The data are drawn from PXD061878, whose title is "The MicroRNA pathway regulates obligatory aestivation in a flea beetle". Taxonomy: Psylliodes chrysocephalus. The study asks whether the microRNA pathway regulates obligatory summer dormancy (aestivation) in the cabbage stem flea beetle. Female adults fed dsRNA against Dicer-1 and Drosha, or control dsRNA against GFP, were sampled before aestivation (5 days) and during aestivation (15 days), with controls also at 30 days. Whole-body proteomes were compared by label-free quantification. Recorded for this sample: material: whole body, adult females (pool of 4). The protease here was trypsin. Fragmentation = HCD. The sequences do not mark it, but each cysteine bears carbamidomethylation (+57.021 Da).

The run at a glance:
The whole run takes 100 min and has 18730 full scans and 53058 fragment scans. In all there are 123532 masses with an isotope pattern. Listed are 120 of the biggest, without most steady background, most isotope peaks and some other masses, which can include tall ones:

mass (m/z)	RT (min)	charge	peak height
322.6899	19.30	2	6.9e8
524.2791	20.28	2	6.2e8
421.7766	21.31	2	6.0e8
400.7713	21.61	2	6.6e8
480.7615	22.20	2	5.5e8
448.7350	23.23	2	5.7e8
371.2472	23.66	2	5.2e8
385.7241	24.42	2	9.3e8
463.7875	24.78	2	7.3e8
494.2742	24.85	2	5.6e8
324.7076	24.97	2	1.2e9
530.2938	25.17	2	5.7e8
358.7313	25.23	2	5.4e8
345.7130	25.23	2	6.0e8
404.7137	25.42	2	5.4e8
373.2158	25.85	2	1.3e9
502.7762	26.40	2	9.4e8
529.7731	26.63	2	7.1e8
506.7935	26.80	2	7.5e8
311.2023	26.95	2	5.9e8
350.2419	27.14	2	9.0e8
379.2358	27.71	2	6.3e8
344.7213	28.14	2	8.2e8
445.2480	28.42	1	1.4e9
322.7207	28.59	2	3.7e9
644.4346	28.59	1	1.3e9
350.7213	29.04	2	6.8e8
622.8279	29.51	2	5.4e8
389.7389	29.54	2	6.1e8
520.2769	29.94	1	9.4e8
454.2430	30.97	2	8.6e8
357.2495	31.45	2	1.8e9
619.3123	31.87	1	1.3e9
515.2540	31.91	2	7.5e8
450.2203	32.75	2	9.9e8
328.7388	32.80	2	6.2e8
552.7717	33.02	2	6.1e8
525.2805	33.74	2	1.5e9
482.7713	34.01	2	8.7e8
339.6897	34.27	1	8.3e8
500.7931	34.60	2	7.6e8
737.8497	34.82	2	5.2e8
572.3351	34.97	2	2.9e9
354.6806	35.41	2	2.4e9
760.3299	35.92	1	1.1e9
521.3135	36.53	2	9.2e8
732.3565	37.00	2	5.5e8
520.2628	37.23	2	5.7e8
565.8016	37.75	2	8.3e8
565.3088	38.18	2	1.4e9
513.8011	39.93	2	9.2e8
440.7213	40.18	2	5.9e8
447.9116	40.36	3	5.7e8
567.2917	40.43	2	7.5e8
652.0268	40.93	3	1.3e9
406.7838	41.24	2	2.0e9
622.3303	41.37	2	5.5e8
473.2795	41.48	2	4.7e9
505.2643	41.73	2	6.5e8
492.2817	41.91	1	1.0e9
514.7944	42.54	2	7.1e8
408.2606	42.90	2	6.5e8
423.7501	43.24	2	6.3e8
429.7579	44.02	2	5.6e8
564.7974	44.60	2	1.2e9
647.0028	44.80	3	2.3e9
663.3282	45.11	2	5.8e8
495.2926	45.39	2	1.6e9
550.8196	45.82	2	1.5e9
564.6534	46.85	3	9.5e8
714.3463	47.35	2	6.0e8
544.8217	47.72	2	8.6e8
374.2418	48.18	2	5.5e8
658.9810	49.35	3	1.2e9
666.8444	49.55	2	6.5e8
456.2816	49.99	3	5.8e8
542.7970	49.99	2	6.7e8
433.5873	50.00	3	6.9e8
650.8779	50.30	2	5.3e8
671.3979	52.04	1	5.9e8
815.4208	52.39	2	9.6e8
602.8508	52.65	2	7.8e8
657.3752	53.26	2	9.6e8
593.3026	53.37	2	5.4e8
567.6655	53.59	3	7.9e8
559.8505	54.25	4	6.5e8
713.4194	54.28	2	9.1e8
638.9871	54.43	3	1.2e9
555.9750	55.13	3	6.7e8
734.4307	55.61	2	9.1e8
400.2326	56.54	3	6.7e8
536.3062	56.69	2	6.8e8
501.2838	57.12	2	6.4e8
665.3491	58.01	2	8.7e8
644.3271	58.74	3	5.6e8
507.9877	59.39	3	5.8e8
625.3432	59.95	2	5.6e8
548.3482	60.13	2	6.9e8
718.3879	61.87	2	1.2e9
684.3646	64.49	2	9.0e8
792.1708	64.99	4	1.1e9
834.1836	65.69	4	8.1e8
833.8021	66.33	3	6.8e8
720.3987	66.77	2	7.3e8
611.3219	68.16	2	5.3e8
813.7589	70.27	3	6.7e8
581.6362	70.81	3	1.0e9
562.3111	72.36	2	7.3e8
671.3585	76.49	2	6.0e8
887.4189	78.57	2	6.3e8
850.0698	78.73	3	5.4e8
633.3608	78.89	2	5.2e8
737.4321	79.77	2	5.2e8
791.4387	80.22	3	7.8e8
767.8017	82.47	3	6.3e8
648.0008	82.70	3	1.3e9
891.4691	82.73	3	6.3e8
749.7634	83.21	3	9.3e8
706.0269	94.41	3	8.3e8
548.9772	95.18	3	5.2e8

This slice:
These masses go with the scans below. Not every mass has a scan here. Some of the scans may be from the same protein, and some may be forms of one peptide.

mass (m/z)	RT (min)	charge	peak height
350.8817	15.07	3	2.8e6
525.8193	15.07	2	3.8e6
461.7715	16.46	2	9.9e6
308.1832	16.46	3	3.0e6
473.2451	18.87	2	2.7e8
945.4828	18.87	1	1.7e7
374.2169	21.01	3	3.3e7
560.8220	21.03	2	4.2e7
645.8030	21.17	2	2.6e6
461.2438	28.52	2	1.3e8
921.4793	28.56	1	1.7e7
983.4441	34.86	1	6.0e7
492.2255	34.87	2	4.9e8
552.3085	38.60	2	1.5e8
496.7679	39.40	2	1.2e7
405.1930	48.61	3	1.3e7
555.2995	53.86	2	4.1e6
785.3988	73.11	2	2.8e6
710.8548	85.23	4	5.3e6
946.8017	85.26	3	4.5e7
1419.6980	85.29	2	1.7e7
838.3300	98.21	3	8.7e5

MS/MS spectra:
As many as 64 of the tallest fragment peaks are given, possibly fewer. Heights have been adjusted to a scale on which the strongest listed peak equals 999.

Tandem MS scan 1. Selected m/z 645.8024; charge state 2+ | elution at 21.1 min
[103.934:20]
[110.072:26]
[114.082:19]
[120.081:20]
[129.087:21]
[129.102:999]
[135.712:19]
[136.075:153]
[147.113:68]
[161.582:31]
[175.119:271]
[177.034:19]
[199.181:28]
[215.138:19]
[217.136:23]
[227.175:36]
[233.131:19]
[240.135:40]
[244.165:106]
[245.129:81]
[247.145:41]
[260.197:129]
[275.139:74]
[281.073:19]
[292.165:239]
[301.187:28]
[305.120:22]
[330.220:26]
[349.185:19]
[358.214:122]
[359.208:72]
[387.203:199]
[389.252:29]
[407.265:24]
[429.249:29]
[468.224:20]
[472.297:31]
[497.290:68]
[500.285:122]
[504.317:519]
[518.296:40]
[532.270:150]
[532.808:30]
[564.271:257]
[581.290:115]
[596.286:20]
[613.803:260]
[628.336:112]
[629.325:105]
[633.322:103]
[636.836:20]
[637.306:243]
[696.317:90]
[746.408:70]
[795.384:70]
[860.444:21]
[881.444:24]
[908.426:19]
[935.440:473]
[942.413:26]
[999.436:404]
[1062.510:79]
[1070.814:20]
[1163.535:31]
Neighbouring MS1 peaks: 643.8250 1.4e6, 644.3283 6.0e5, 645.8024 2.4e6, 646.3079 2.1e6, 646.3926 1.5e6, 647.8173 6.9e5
Ions assigned: 120.081 is F immonium; 136.075 is Y immonium; 175.119 is y1; 275.139 is b2-17; 292.165 is b2; 349.185 is b3; 532.270 is y9-64^2; 564.271 is y9^2; 581.290 is y4; 613.803 is parent-64^2; 696.317 is y5; 795.384 is y6; 935.440 is y8-64; 942.413 is y7; 999.436 is y8
Assignment: YKGM(ox)VDCFVR
Est. probability: 99%

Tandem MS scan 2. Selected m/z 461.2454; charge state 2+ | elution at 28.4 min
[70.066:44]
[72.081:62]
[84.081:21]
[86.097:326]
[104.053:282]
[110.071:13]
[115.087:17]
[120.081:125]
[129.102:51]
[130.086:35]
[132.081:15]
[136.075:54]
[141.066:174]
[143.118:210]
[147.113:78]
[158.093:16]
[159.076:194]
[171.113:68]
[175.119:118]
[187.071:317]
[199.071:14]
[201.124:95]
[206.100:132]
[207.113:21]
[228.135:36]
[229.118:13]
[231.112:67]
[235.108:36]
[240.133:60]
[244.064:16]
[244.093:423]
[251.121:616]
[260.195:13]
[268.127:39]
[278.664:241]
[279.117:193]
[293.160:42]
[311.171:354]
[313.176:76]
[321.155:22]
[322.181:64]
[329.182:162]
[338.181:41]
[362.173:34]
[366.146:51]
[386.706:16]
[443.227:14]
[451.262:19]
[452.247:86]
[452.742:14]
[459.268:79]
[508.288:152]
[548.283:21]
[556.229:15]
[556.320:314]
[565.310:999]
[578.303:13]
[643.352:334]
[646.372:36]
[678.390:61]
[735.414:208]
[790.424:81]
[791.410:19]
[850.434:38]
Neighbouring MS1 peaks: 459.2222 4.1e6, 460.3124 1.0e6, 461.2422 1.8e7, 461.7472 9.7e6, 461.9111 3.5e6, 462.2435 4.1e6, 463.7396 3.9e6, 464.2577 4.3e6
Ions assigned: 86.097 is L/I immonium; 136.075 is Y immonium; 158.093 is y1-17; 159.076 is a2; 175.119 is y1; 187.071 is b2; 228.135 is internal GLG; 244.093 is b3; 321.155 is y2-17; 338.181 is y2; 451.262 is y3; 508.288 is y4; 548.283 is y5-17; 565.310 is y5; 678.390 is y6; 735.414 is y7; 850.434 is y8
Assignment: ADGLGGLYR
Est. probability: 99%

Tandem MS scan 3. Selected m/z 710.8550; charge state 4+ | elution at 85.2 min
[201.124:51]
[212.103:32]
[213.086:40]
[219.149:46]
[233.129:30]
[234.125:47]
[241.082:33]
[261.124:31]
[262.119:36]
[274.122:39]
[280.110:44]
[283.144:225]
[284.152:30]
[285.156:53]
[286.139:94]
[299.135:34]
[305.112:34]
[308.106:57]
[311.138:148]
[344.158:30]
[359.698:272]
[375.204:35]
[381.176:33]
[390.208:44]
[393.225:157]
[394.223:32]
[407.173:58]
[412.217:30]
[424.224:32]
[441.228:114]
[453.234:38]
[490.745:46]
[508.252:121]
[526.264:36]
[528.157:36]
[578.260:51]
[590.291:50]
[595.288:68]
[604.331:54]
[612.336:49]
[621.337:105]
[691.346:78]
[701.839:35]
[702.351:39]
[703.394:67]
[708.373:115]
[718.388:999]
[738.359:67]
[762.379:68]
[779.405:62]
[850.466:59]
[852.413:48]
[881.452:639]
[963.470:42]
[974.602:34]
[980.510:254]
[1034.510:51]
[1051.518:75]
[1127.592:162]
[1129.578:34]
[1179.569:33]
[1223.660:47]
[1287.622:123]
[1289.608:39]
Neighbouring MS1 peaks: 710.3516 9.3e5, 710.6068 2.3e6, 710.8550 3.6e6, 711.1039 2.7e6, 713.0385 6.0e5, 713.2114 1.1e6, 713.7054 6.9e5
Ions assigned: 201.124 is internal SL; 233.129 is internal YP-28; 261.124 is internal YP; 274.122 is internal LC; 280.110 is internal CF-28; 283.144 is a2; 285.156 is internal LGN; 308.106 is internal CF; 311.138 is b2; 359.698 is y6^2; 393.225 is y3; 407.173 is internal CFV; 424.224 is b3; 441.228 is y7^2; 508.252 is y4; 578.260 is b5-17; 595.288 is b5; 621.337 is y5; 691.346 is b6-17; 708.373 is b6; 718.388 is y6; 762.379 is b7-17; 779.405 is b7; 881.452 is y7; 980.510 is y8; 1051.518 is b11; 1127.592 is y9; 1179.569 is b13; 1287.622 is y10
Assignment: YFLGNLASGGAAGATSLCFVYPLDFAR selected as M+2
Est. probability: 99%

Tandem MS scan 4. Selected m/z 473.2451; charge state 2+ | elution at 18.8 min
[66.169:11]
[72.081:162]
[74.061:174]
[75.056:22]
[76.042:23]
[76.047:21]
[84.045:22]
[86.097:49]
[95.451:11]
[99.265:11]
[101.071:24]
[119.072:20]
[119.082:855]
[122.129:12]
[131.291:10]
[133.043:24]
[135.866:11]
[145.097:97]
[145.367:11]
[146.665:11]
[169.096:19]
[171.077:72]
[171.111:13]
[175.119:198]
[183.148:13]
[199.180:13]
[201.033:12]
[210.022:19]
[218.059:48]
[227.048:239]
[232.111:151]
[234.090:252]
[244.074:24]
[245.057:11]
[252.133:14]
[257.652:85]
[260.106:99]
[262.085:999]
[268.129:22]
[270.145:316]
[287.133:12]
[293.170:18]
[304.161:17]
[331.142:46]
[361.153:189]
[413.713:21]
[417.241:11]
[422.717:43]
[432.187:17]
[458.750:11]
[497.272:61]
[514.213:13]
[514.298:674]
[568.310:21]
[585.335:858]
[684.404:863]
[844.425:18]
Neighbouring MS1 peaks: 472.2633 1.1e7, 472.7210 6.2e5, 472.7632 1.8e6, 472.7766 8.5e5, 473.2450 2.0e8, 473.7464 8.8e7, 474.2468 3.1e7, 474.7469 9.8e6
Ions assigned: 72.081 is V immonium; 74.061 is a1; 84.045 is E-18 immonium; 86.097 is L/I immonium; 133.043 is C(cam) immonium; 169.096 is internal AP; 171.111 is internal VA; 175.119 is y1; 232.111 is internal CV-28; 234.090 is a2; 244.074 is b2-18; 257.652 is y4^2; 260.106 is internal CV; 262.085 is b2; 287.133 is y2-17; 293.170 is y5^2; 304.161 is y2; 331.142 is internal CVA; 361.153 is b3; 413.713 is y7-18^2; 417.241 is y3; 422.717 is y7^2; 432.187 is b4; 497.272 is y4-17; 514.298 is y4; 568.310 is y5-17; 585.335 is y5; 684.404 is y6; 844.425 is y7
Assignment: TCVAPIER
Est. probability: 99%

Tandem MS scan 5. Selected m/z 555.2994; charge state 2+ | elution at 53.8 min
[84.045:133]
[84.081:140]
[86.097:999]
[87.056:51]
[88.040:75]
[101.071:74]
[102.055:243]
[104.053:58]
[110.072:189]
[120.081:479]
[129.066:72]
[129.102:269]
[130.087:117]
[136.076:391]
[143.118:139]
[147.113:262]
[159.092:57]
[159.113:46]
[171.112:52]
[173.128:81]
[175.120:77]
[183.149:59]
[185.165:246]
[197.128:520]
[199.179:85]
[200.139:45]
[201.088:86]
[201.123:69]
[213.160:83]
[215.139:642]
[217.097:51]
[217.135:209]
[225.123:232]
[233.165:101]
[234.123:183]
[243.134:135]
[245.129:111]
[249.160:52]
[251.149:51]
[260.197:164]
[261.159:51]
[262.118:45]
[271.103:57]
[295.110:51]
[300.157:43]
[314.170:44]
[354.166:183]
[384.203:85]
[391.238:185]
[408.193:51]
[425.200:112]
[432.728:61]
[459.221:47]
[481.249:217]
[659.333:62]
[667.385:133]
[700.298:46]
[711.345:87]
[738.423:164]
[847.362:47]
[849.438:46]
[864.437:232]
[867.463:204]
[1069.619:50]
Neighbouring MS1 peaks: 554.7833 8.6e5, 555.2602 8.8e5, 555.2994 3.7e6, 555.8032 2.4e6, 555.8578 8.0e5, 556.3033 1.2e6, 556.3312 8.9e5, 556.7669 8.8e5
Ions assigned: 84.045 is E-18 immonium; 84.081 is K-17 immonium; 86.097 is L/I immonium; 102.055 is a1; 104.053 is M immonium; 129.102 is y1-18; 130.087 is y1-17; 136.076 is Y immonium; 147.113 is y1; 201.088 is internal EA; 215.139 is a2; 225.123 is b2-18; 243.134 is b2; 260.197 is y2; 295.110 is internal YM; 314.170 is internal IEA; 354.166 is b3-18; 391.238 is y3; 408.193 is internal LYM; 425.200 is b4-18; 667.385 is y5; 738.423 is y6; 867.463 is y7
Assignment: EIEALYMLK
Est. probability: 99%

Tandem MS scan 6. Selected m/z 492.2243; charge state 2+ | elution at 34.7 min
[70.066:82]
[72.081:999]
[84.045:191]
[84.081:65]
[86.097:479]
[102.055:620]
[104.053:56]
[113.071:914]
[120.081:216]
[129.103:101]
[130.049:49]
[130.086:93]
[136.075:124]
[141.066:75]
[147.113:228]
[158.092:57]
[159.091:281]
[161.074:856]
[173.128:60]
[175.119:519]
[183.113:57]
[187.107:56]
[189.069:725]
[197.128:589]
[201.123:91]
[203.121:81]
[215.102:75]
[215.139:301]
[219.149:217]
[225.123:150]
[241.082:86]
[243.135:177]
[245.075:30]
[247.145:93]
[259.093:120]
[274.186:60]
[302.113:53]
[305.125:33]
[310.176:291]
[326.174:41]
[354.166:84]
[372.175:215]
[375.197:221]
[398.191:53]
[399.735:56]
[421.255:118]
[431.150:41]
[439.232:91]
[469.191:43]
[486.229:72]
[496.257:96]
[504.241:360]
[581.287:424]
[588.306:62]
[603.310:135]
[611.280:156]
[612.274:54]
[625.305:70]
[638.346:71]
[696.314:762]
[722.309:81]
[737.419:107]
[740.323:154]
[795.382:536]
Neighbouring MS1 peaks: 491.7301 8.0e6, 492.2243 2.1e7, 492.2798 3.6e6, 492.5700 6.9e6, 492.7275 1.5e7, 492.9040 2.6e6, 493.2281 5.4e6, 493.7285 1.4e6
Against scan 1, the neutral mass is about 307.16 Da lighter. Shared peaks include that scan's y1, y4, y5 and y6.
Ions assigned: 72.081 is V immonium; 104.053 is M immonium; 120.081 is F immonium; 158.092 is y1-17; 161.074 is a2; 175.119 is y1; 187.107 is internal VD-28; 189.069 is b2; 215.102 is internal VD; 219.149 is internal FV-28; 247.145 is internal FV; 274.186 is y2; 398.191 is y6^2; 421.255 is y3; 581.287 is y4; 696.314 is y5; 795.382 is y6
Assignment: GMVDCFVR
Est. probability: 99%
Apparently also in the isolation window: ELEDWYK (2+), giving 147.113 is y1; 243.135 is b2; 310.176 is y2; 372.175 is b3; 496.257 is y3; 611.280 is y4; 740.323 is y5

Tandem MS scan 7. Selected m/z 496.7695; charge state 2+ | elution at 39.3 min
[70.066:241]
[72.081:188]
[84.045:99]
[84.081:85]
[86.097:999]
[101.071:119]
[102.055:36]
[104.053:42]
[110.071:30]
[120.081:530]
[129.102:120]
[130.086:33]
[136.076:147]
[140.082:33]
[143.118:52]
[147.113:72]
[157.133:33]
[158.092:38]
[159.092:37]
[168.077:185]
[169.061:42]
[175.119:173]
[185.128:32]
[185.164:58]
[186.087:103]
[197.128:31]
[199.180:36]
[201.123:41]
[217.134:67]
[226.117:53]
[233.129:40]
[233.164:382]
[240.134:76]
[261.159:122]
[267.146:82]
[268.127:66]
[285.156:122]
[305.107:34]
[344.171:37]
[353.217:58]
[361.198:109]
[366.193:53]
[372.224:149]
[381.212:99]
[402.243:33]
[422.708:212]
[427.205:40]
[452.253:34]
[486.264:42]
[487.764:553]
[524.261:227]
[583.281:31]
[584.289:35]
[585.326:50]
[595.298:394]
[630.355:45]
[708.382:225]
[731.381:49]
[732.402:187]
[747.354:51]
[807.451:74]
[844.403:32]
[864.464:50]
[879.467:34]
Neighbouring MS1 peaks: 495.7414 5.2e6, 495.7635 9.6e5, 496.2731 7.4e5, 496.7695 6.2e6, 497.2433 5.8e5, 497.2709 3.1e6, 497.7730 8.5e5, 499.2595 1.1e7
Ions assigned: 72.081 is V immonium; 84.045 is Q-17 immonium; 86.097 is L/I immonium; 101.071 is a1; 136.076 is Y immonium; 157.133 is internal LA-28; 158.092 is a2; 159.092 is W immonium; 168.077 is b2-18; 169.061 is b2-17; 175.119 is y1; 185.128 is internal LA; 186.087 is b2; 267.146 is b3-18; 268.127 is b3-17; 285.156 is b3; 344.171 is y2-17; 361.198 is y2; 381.212 is b4-17; 452.253 is b5-17; 487.764 is parent-18^2; 524.261 is y3; 595.298 is y4; 708.382 is y5; 807.451 is y6; 864.464 is y7
Assignment: QGVLAYWR
Est. probability: 99%

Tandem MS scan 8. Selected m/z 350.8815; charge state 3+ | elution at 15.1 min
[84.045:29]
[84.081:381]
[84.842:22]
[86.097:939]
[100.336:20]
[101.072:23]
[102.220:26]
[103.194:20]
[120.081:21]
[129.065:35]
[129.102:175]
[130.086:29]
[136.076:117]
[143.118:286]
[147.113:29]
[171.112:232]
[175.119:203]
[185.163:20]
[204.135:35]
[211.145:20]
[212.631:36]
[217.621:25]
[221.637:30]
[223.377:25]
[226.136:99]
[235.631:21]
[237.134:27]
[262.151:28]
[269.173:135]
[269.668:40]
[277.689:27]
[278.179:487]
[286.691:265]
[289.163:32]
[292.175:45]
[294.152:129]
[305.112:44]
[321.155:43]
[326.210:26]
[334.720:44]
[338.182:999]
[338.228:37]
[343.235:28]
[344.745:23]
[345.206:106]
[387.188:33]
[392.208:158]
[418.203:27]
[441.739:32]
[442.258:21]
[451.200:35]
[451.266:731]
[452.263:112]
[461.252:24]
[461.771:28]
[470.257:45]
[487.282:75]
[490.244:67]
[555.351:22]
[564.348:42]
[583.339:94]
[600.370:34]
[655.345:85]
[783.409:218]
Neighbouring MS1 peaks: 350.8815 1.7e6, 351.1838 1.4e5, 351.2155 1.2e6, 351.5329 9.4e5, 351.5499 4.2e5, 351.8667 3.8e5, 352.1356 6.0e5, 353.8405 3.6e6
Ions assigned: 84.045 is E-18 immonium; 84.081 is K-17 immonium; 86.097 is L/I immonium; 129.102 is b2^2; 136.076 is Y immonium; 171.112 is b3-17^2; 175.119 is y1; 217.621 is y3-17^2; 226.136 is y3^2; 235.631 is b4-17^2; 292.175 is b5-17^2; 321.155 is y2-17; 338.182 is y2; 345.206 is parent-17^3; 451.266 is y3; 461.771 is y7^2; 470.257 is b4-17; 487.282 is b4; 564.348 is y4; 583.339 is b5-17; 600.370 is b5
Assignment: KKTEIIYR
Est. probability: 99%

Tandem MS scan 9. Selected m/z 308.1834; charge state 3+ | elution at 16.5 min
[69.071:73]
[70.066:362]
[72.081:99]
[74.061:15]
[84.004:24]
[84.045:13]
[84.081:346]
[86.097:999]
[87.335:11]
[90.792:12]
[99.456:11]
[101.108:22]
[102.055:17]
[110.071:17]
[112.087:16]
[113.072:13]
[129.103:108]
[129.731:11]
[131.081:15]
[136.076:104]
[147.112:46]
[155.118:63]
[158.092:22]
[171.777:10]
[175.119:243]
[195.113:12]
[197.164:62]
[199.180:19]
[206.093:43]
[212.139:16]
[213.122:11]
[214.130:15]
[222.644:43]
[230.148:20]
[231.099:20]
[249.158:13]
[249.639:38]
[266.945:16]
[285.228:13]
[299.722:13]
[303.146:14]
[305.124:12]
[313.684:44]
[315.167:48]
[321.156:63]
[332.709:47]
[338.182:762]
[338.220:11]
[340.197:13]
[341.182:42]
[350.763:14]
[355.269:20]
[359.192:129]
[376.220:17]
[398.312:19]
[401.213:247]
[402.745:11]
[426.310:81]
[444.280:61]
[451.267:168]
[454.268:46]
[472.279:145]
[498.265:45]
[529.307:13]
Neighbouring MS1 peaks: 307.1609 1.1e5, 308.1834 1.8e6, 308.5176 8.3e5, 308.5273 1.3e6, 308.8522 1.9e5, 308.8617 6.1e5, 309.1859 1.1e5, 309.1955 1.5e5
Against scan 8, this peptide measures about 128.09 Da lighter. The peaks in common include scan 8's y1, y2 and y3. Shifted by that mass: that scan's b4 to 359.192 (b3 here), b5 to 472.279 (b4 here).
Ions assigned: 74.061 is T immonium; 84.045 is E-18 immonium; 84.081 is K-17 immonium; 86.097 is L/I immonium; 101.108 is a1; 102.055 is E immonium; 112.087 is R-17 immonium; 136.076 is Y immonium; 158.092 is y1-17; 175.119 is y1; 212.139 is b2-18; 213.122 is b2-17; 230.148 is b2; 231.099 is internal TE; 321.156 is y2-17; 338.182 is y2; 341.182 is b3-18; 359.192 is b3; 444.280 is a4; 451.267 is y3; 454.268 is b4-18; 472.279 is b4
Assignment: KTEIIYR
Est. probability: 95%

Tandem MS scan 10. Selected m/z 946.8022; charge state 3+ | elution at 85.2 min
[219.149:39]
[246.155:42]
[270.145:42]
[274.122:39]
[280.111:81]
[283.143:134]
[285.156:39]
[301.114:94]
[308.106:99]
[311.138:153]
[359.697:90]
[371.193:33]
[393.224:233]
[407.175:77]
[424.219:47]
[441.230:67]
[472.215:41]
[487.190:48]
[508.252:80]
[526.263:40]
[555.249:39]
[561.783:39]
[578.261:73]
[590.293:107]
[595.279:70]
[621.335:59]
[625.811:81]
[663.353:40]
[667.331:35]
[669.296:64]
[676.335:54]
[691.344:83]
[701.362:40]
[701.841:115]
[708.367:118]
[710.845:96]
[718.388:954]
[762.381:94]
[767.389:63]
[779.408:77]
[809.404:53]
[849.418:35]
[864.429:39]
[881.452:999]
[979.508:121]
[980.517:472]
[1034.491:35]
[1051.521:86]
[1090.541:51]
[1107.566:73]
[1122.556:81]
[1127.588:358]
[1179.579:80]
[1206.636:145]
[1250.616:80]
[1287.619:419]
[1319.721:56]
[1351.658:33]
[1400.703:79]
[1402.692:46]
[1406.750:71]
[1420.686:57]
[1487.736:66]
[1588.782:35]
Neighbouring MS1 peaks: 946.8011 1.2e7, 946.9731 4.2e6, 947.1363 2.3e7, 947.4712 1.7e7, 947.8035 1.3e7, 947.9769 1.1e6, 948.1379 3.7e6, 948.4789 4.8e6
Ions assigned: 246.155 is y2; 274.122 is internal LC; 280.111 is internal CF-28; 283.143 is a2; 285.156 is internal LGN; 308.106 is internal CF; 311.138 is b2; 359.697 is y6^2; 393.224 is y3; 407.175 is internal CFV; 424.219 is b3; 441.230 is y7^2; 508.252 is y4; 578.261 is b5-17; 621.335 is y5; 691.344 is b6-17; 701.362 is y6-17; 708.367 is b6; 718.388 is y6; 762.381 is b7-17; 779.408 is b7; 849.418 is b8-17; 864.429 is y7-17; 881.452 is y7; 980.517 is y8; 1034.491 is b11-17; 1051.521 is b11; 1122.556 is b12; 1127.588 is y9; 1179.579 is b13; 1250.616 is b14; 1287.619 is y10; 1351.658 is b15; 1400.703 is y11; 1420.686 is b16-18; 1487.736 is y12; 1588.782 is y13
Assignment: YFLGNLASGGAAGATSLCFVYPLDFAR
Est. probability: 99%

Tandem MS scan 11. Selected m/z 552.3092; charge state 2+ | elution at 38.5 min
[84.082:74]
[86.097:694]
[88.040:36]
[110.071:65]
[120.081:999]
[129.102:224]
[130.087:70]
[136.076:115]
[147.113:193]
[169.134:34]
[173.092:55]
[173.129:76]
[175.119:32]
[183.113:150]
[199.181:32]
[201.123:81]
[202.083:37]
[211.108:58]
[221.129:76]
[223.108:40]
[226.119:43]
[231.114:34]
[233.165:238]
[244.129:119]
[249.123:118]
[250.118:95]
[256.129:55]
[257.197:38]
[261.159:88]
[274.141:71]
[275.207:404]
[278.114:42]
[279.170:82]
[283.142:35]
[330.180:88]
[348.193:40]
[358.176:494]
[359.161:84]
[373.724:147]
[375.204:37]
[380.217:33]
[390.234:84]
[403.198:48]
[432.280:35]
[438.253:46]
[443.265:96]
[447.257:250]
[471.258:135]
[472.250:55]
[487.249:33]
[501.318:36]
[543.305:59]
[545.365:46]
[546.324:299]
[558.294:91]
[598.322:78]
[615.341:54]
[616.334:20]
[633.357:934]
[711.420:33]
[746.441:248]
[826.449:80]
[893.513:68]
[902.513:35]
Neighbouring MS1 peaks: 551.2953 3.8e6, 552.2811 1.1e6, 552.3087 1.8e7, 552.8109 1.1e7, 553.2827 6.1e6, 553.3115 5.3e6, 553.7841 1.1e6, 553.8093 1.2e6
Ions assigned: 84.082 is K-17 immonium; 86.097 is L/I immonium; 88.040 is D immonium; 120.081 is F immonium; 129.102 is y1-18; 130.087 is y1-17; 147.113 is y1; 173.129 is internal LS-28; 183.113 is a2; 201.123 is internal LS; 211.108 is b2; 233.165 is internal FL-28; 244.129 is internal DK; 257.197 is y2-18; 261.159 is internal FL; 275.207 is y2; 330.180 is a3; 348.193 is internal FLS; 358.176 is b3; 373.724 is y7^2; 390.234 is y3; 438.253 is y8-18^2; 443.265 is a4; 447.257 is y8^2; 471.258 is b4; 543.305 is parent-18^2; 546.324 is y5; 558.294 is b5; 615.341 is y6-18; 616.334 is y6-17; 633.357 is y6; 746.441 is y7; 893.513 is y8
Assignment: (pyro)-QVFLSGVDKK
Est. probability: 99%

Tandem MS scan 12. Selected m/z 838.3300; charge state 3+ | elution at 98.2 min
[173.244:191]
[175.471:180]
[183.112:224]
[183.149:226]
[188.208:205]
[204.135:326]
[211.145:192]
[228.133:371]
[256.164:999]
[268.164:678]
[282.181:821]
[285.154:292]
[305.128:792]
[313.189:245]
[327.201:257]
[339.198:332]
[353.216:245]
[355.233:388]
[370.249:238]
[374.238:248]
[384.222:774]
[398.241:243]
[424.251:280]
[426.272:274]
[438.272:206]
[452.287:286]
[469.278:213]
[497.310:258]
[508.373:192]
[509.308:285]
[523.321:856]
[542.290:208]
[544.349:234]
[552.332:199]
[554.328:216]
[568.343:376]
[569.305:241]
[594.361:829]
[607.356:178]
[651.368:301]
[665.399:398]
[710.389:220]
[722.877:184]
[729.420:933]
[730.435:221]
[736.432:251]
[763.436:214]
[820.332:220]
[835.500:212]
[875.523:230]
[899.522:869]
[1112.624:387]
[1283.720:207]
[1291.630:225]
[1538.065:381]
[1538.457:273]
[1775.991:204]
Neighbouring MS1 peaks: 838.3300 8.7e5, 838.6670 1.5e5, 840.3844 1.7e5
Ions assigned: no ion series assigned
Assignment: no reliable match

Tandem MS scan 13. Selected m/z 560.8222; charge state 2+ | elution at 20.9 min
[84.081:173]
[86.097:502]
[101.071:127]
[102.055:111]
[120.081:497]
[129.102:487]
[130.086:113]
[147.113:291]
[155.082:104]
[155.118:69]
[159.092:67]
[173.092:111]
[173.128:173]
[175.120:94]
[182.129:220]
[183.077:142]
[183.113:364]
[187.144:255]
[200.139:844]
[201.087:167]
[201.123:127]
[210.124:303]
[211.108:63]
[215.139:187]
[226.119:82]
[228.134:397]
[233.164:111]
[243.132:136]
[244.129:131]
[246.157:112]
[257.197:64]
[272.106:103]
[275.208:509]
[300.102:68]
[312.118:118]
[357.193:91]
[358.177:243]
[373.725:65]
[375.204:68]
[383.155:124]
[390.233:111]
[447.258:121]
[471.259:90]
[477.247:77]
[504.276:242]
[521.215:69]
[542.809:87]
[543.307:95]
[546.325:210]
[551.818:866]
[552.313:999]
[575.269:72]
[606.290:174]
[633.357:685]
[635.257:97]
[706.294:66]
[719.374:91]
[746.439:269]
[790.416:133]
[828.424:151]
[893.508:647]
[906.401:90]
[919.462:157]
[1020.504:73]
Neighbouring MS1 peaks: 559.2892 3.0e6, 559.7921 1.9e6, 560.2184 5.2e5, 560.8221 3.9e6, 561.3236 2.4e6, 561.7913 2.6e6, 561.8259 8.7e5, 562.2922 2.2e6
Against scan 11, this peptide measures about 17.03 Da heavier. The peaks in common include scan 11's y2, y3, y5, y6, y7, y7^2, y8 and y8^2. Moved by the same mass: that scan's b2 to 228.134, b3 to 375.204.
Ions assigned: 84.081 is K-17 immonium; 86.097 is L/I immonium; 101.071 is a1; 120.081 is F immonium; 129.102 is y1-18; 130.086 is y1-17; 147.113 is y1; 173.128 is internal LS-28; 183.113 is internal LS-18; 200.139 is a2; 201.123 is internal LS; 210.124 is b2-18; 211.108 is b2-17; 228.134 is b2; 244.129 is internal DK; 257.197 is y2-18; 275.208 is y2; 357.193 is b3-18; 358.177 is b3-17; 373.725 is y7^2; 375.204 is b3; 390.233 is y3; 447.258 is y8^2; 471.259 is b4-17; 546.325 is y5; 551.818 is parent-18^2; 552.313 is parent-17^2; 633.357 is y6; 746.439 is y7; 828.424 is b8-18; 893.508 is y8
Assignment: QVFLSGVDKK
Est. probability: 99%

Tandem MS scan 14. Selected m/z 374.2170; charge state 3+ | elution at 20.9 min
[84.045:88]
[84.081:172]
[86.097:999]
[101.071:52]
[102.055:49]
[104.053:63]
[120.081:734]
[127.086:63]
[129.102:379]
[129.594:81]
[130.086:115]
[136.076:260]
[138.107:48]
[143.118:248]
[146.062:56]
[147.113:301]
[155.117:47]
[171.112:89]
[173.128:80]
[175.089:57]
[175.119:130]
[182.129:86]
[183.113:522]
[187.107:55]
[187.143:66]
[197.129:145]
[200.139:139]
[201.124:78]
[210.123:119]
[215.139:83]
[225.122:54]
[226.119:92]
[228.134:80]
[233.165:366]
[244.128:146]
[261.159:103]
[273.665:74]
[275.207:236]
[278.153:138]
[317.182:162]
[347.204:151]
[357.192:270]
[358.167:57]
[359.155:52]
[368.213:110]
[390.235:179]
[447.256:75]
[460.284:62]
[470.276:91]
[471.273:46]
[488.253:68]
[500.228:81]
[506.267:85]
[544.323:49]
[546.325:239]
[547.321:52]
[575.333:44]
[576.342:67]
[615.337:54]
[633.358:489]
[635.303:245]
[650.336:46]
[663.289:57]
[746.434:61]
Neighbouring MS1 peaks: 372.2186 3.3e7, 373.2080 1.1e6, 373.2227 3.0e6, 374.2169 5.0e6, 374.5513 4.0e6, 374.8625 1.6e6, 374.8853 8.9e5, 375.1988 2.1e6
The same neutral mass as scan 13, in a different charge state and at about the same time. The peaks in common include that scan's b2, y1, y2, y3, y5, y6, y7 and y8^2.
Ions assigned: 84.045 is Q-17 immonium; 84.081 is K-17 immonium; 86.097 is L/I immonium; 101.071 is a1; 120.081 is F immonium; 129.102 is y1-18; 129.594 is y2-17^2; 130.086 is y1-17; 138.107 is y2^2; 147.113 is y1; 173.128 is internal LS-28; 183.113 is internal LS-18; 187.107 is y3-17^2; 200.139 is a2; 201.124 is internal LS; 210.123 is b2-18; 228.134 is b2; 233.165 is internal FL-28; 244.128 is internal DK; 261.159 is internal FL; 273.665 is y5^2; 275.207 is y2; 317.182 is y6^2; 347.204 is a3; 357.192 is b3-18; 359.155 is internal SGVD; 368.213 is parent-18^3; 390.235 is y3; 447.256 is y8^2; 470.276 is b4-18; 546.325 is y5; 633.358 is y6; 746.434 is y7
Assignment: QVFLSGVDKK
Est. probability: 99%

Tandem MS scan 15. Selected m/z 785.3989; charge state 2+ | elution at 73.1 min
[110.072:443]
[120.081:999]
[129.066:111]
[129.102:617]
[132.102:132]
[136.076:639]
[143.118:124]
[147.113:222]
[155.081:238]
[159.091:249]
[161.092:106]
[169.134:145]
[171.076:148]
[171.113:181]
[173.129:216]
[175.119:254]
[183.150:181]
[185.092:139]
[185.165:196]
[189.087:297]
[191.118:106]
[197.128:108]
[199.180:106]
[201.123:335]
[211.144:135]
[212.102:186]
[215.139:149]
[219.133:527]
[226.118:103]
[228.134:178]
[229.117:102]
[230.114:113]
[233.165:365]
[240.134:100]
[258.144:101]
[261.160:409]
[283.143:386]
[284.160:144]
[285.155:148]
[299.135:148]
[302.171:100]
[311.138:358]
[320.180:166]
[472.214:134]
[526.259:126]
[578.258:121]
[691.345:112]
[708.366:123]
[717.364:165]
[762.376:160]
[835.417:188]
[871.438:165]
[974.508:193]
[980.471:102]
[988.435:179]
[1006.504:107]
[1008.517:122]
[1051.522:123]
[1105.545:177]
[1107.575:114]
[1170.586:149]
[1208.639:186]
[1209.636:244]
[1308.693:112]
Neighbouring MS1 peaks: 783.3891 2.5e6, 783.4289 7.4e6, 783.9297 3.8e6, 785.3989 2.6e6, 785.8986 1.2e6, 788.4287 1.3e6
Relative to scan 10, the neutral mass is about 1268.60 Da lighter. The peaks in common include that scan's b2, b6 and b11. Moved by the same mass: scan 10's y11 to 132.102 (y1 here), y12 to 219.133 (y2 here), y13 to 320.180 (y3 here).
Ions assigned: 120.081 is F immonium; 132.102 is y1; 136.076 is Y immonium; 201.123 is y2-18; 212.102 is internal GAT-18; 219.133 is y2; 230.114 is internal GAT; 283.143 is a2; 285.155 is internal LGN; 302.171 is y3-18; 311.138 is b2; 320.180 is y3; 578.258 is b5-17; 691.345 is b6-17; 708.366 is b6; 762.376 is b7-17; 980.471 is b10; 1051.522 is b11; 1105.545 is b12-17
Assignment: YFLGNLASGGAAGATSL
Est. probability: 90%

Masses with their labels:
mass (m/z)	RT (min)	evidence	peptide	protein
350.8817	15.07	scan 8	KKTEIIYR	ADP/ATP translocase (A0A9P0G7R3)
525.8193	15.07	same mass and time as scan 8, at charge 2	KKTEIIYR	ADP/ATP translocase (A0A9P0G7R3)
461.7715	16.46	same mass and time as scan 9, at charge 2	KTEIIYR	ADP/ATP translocase (A0A9P0G7R3)
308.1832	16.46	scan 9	KTEIIYR	ADP/ATP translocase (A0A9P0G7R3)
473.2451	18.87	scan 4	TCVAPIER	ADP/ATP translocase (A0A9P0G7R3)
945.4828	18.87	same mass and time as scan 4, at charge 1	TCVAPIER	ADP/ATP translocase (A0A9P0G7R3)
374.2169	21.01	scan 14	QVFLSGVDKK	ADP/ATP translocase (A0A9P0G7R3)
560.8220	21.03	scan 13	QVFLSGVDKK	ADP/ATP translocase (A0A9P0G7R3)
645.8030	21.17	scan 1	YKGM(ox)VDCFVR	ADP/ATP translocase (A0A9P0G7R3)
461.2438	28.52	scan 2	ADGLGGLYR	ADP/ATP translocase (A0A9P0G7R3)
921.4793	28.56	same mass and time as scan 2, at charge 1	ADGLGGLYR	ADP/ATP translocase (A0A9P0G7R3)
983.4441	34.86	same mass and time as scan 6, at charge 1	GMVDCFVR	ADP/ATP translocase (A0A9P0G7R3)
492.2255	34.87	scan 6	GMVDCFVR	ADP/ATP translocase (A0A9P0G7R3)
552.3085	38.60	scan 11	(pyro)-QVFLSGVDKK	ADP/ATP translocase (A0A9P0G7R3)
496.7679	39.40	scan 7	QGVLAYWR	ADP/ATP translocase (A0A9P0G7R3)
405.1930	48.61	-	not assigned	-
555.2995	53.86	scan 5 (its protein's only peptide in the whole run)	EIEALYMLK	Complex 1 LYR protein domain-containing protein (A0A9P0G5J2) (rests on one peptide)
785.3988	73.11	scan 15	YFLGNLASGGAAGATSL	ADP/ATP translocase (A0A9P0G7R3)
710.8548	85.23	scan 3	YFLGNLASGGAAGATSLCFVYPLDFAR selected as M+2	ADP/ATP translocase (A0A9P0G7R3)
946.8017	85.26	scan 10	YFLGNLASGGAAGATSLCFVYPLDFAR	ADP/ATP translocase (A0A9P0G7R3)
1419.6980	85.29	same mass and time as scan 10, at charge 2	YFLGNLASGGAAGATSLCFVYPLDFAR	ADP/ATP translocase (A0A9P0G7R3)
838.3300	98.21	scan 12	not assigned	-

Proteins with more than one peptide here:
- Scans 1, 2, 3, 4, 6, 7, 8, 9, 10, 11, 13, 14 and 15: 10 peptides of ADP/ATP translocase (PSYICH_LOCUS1589, A0A9P0G7R3). These scans cover residues 25-32, 52-61, 66-73, 98-107, 113-139, 168-176 and 246-253 of its 300 residues.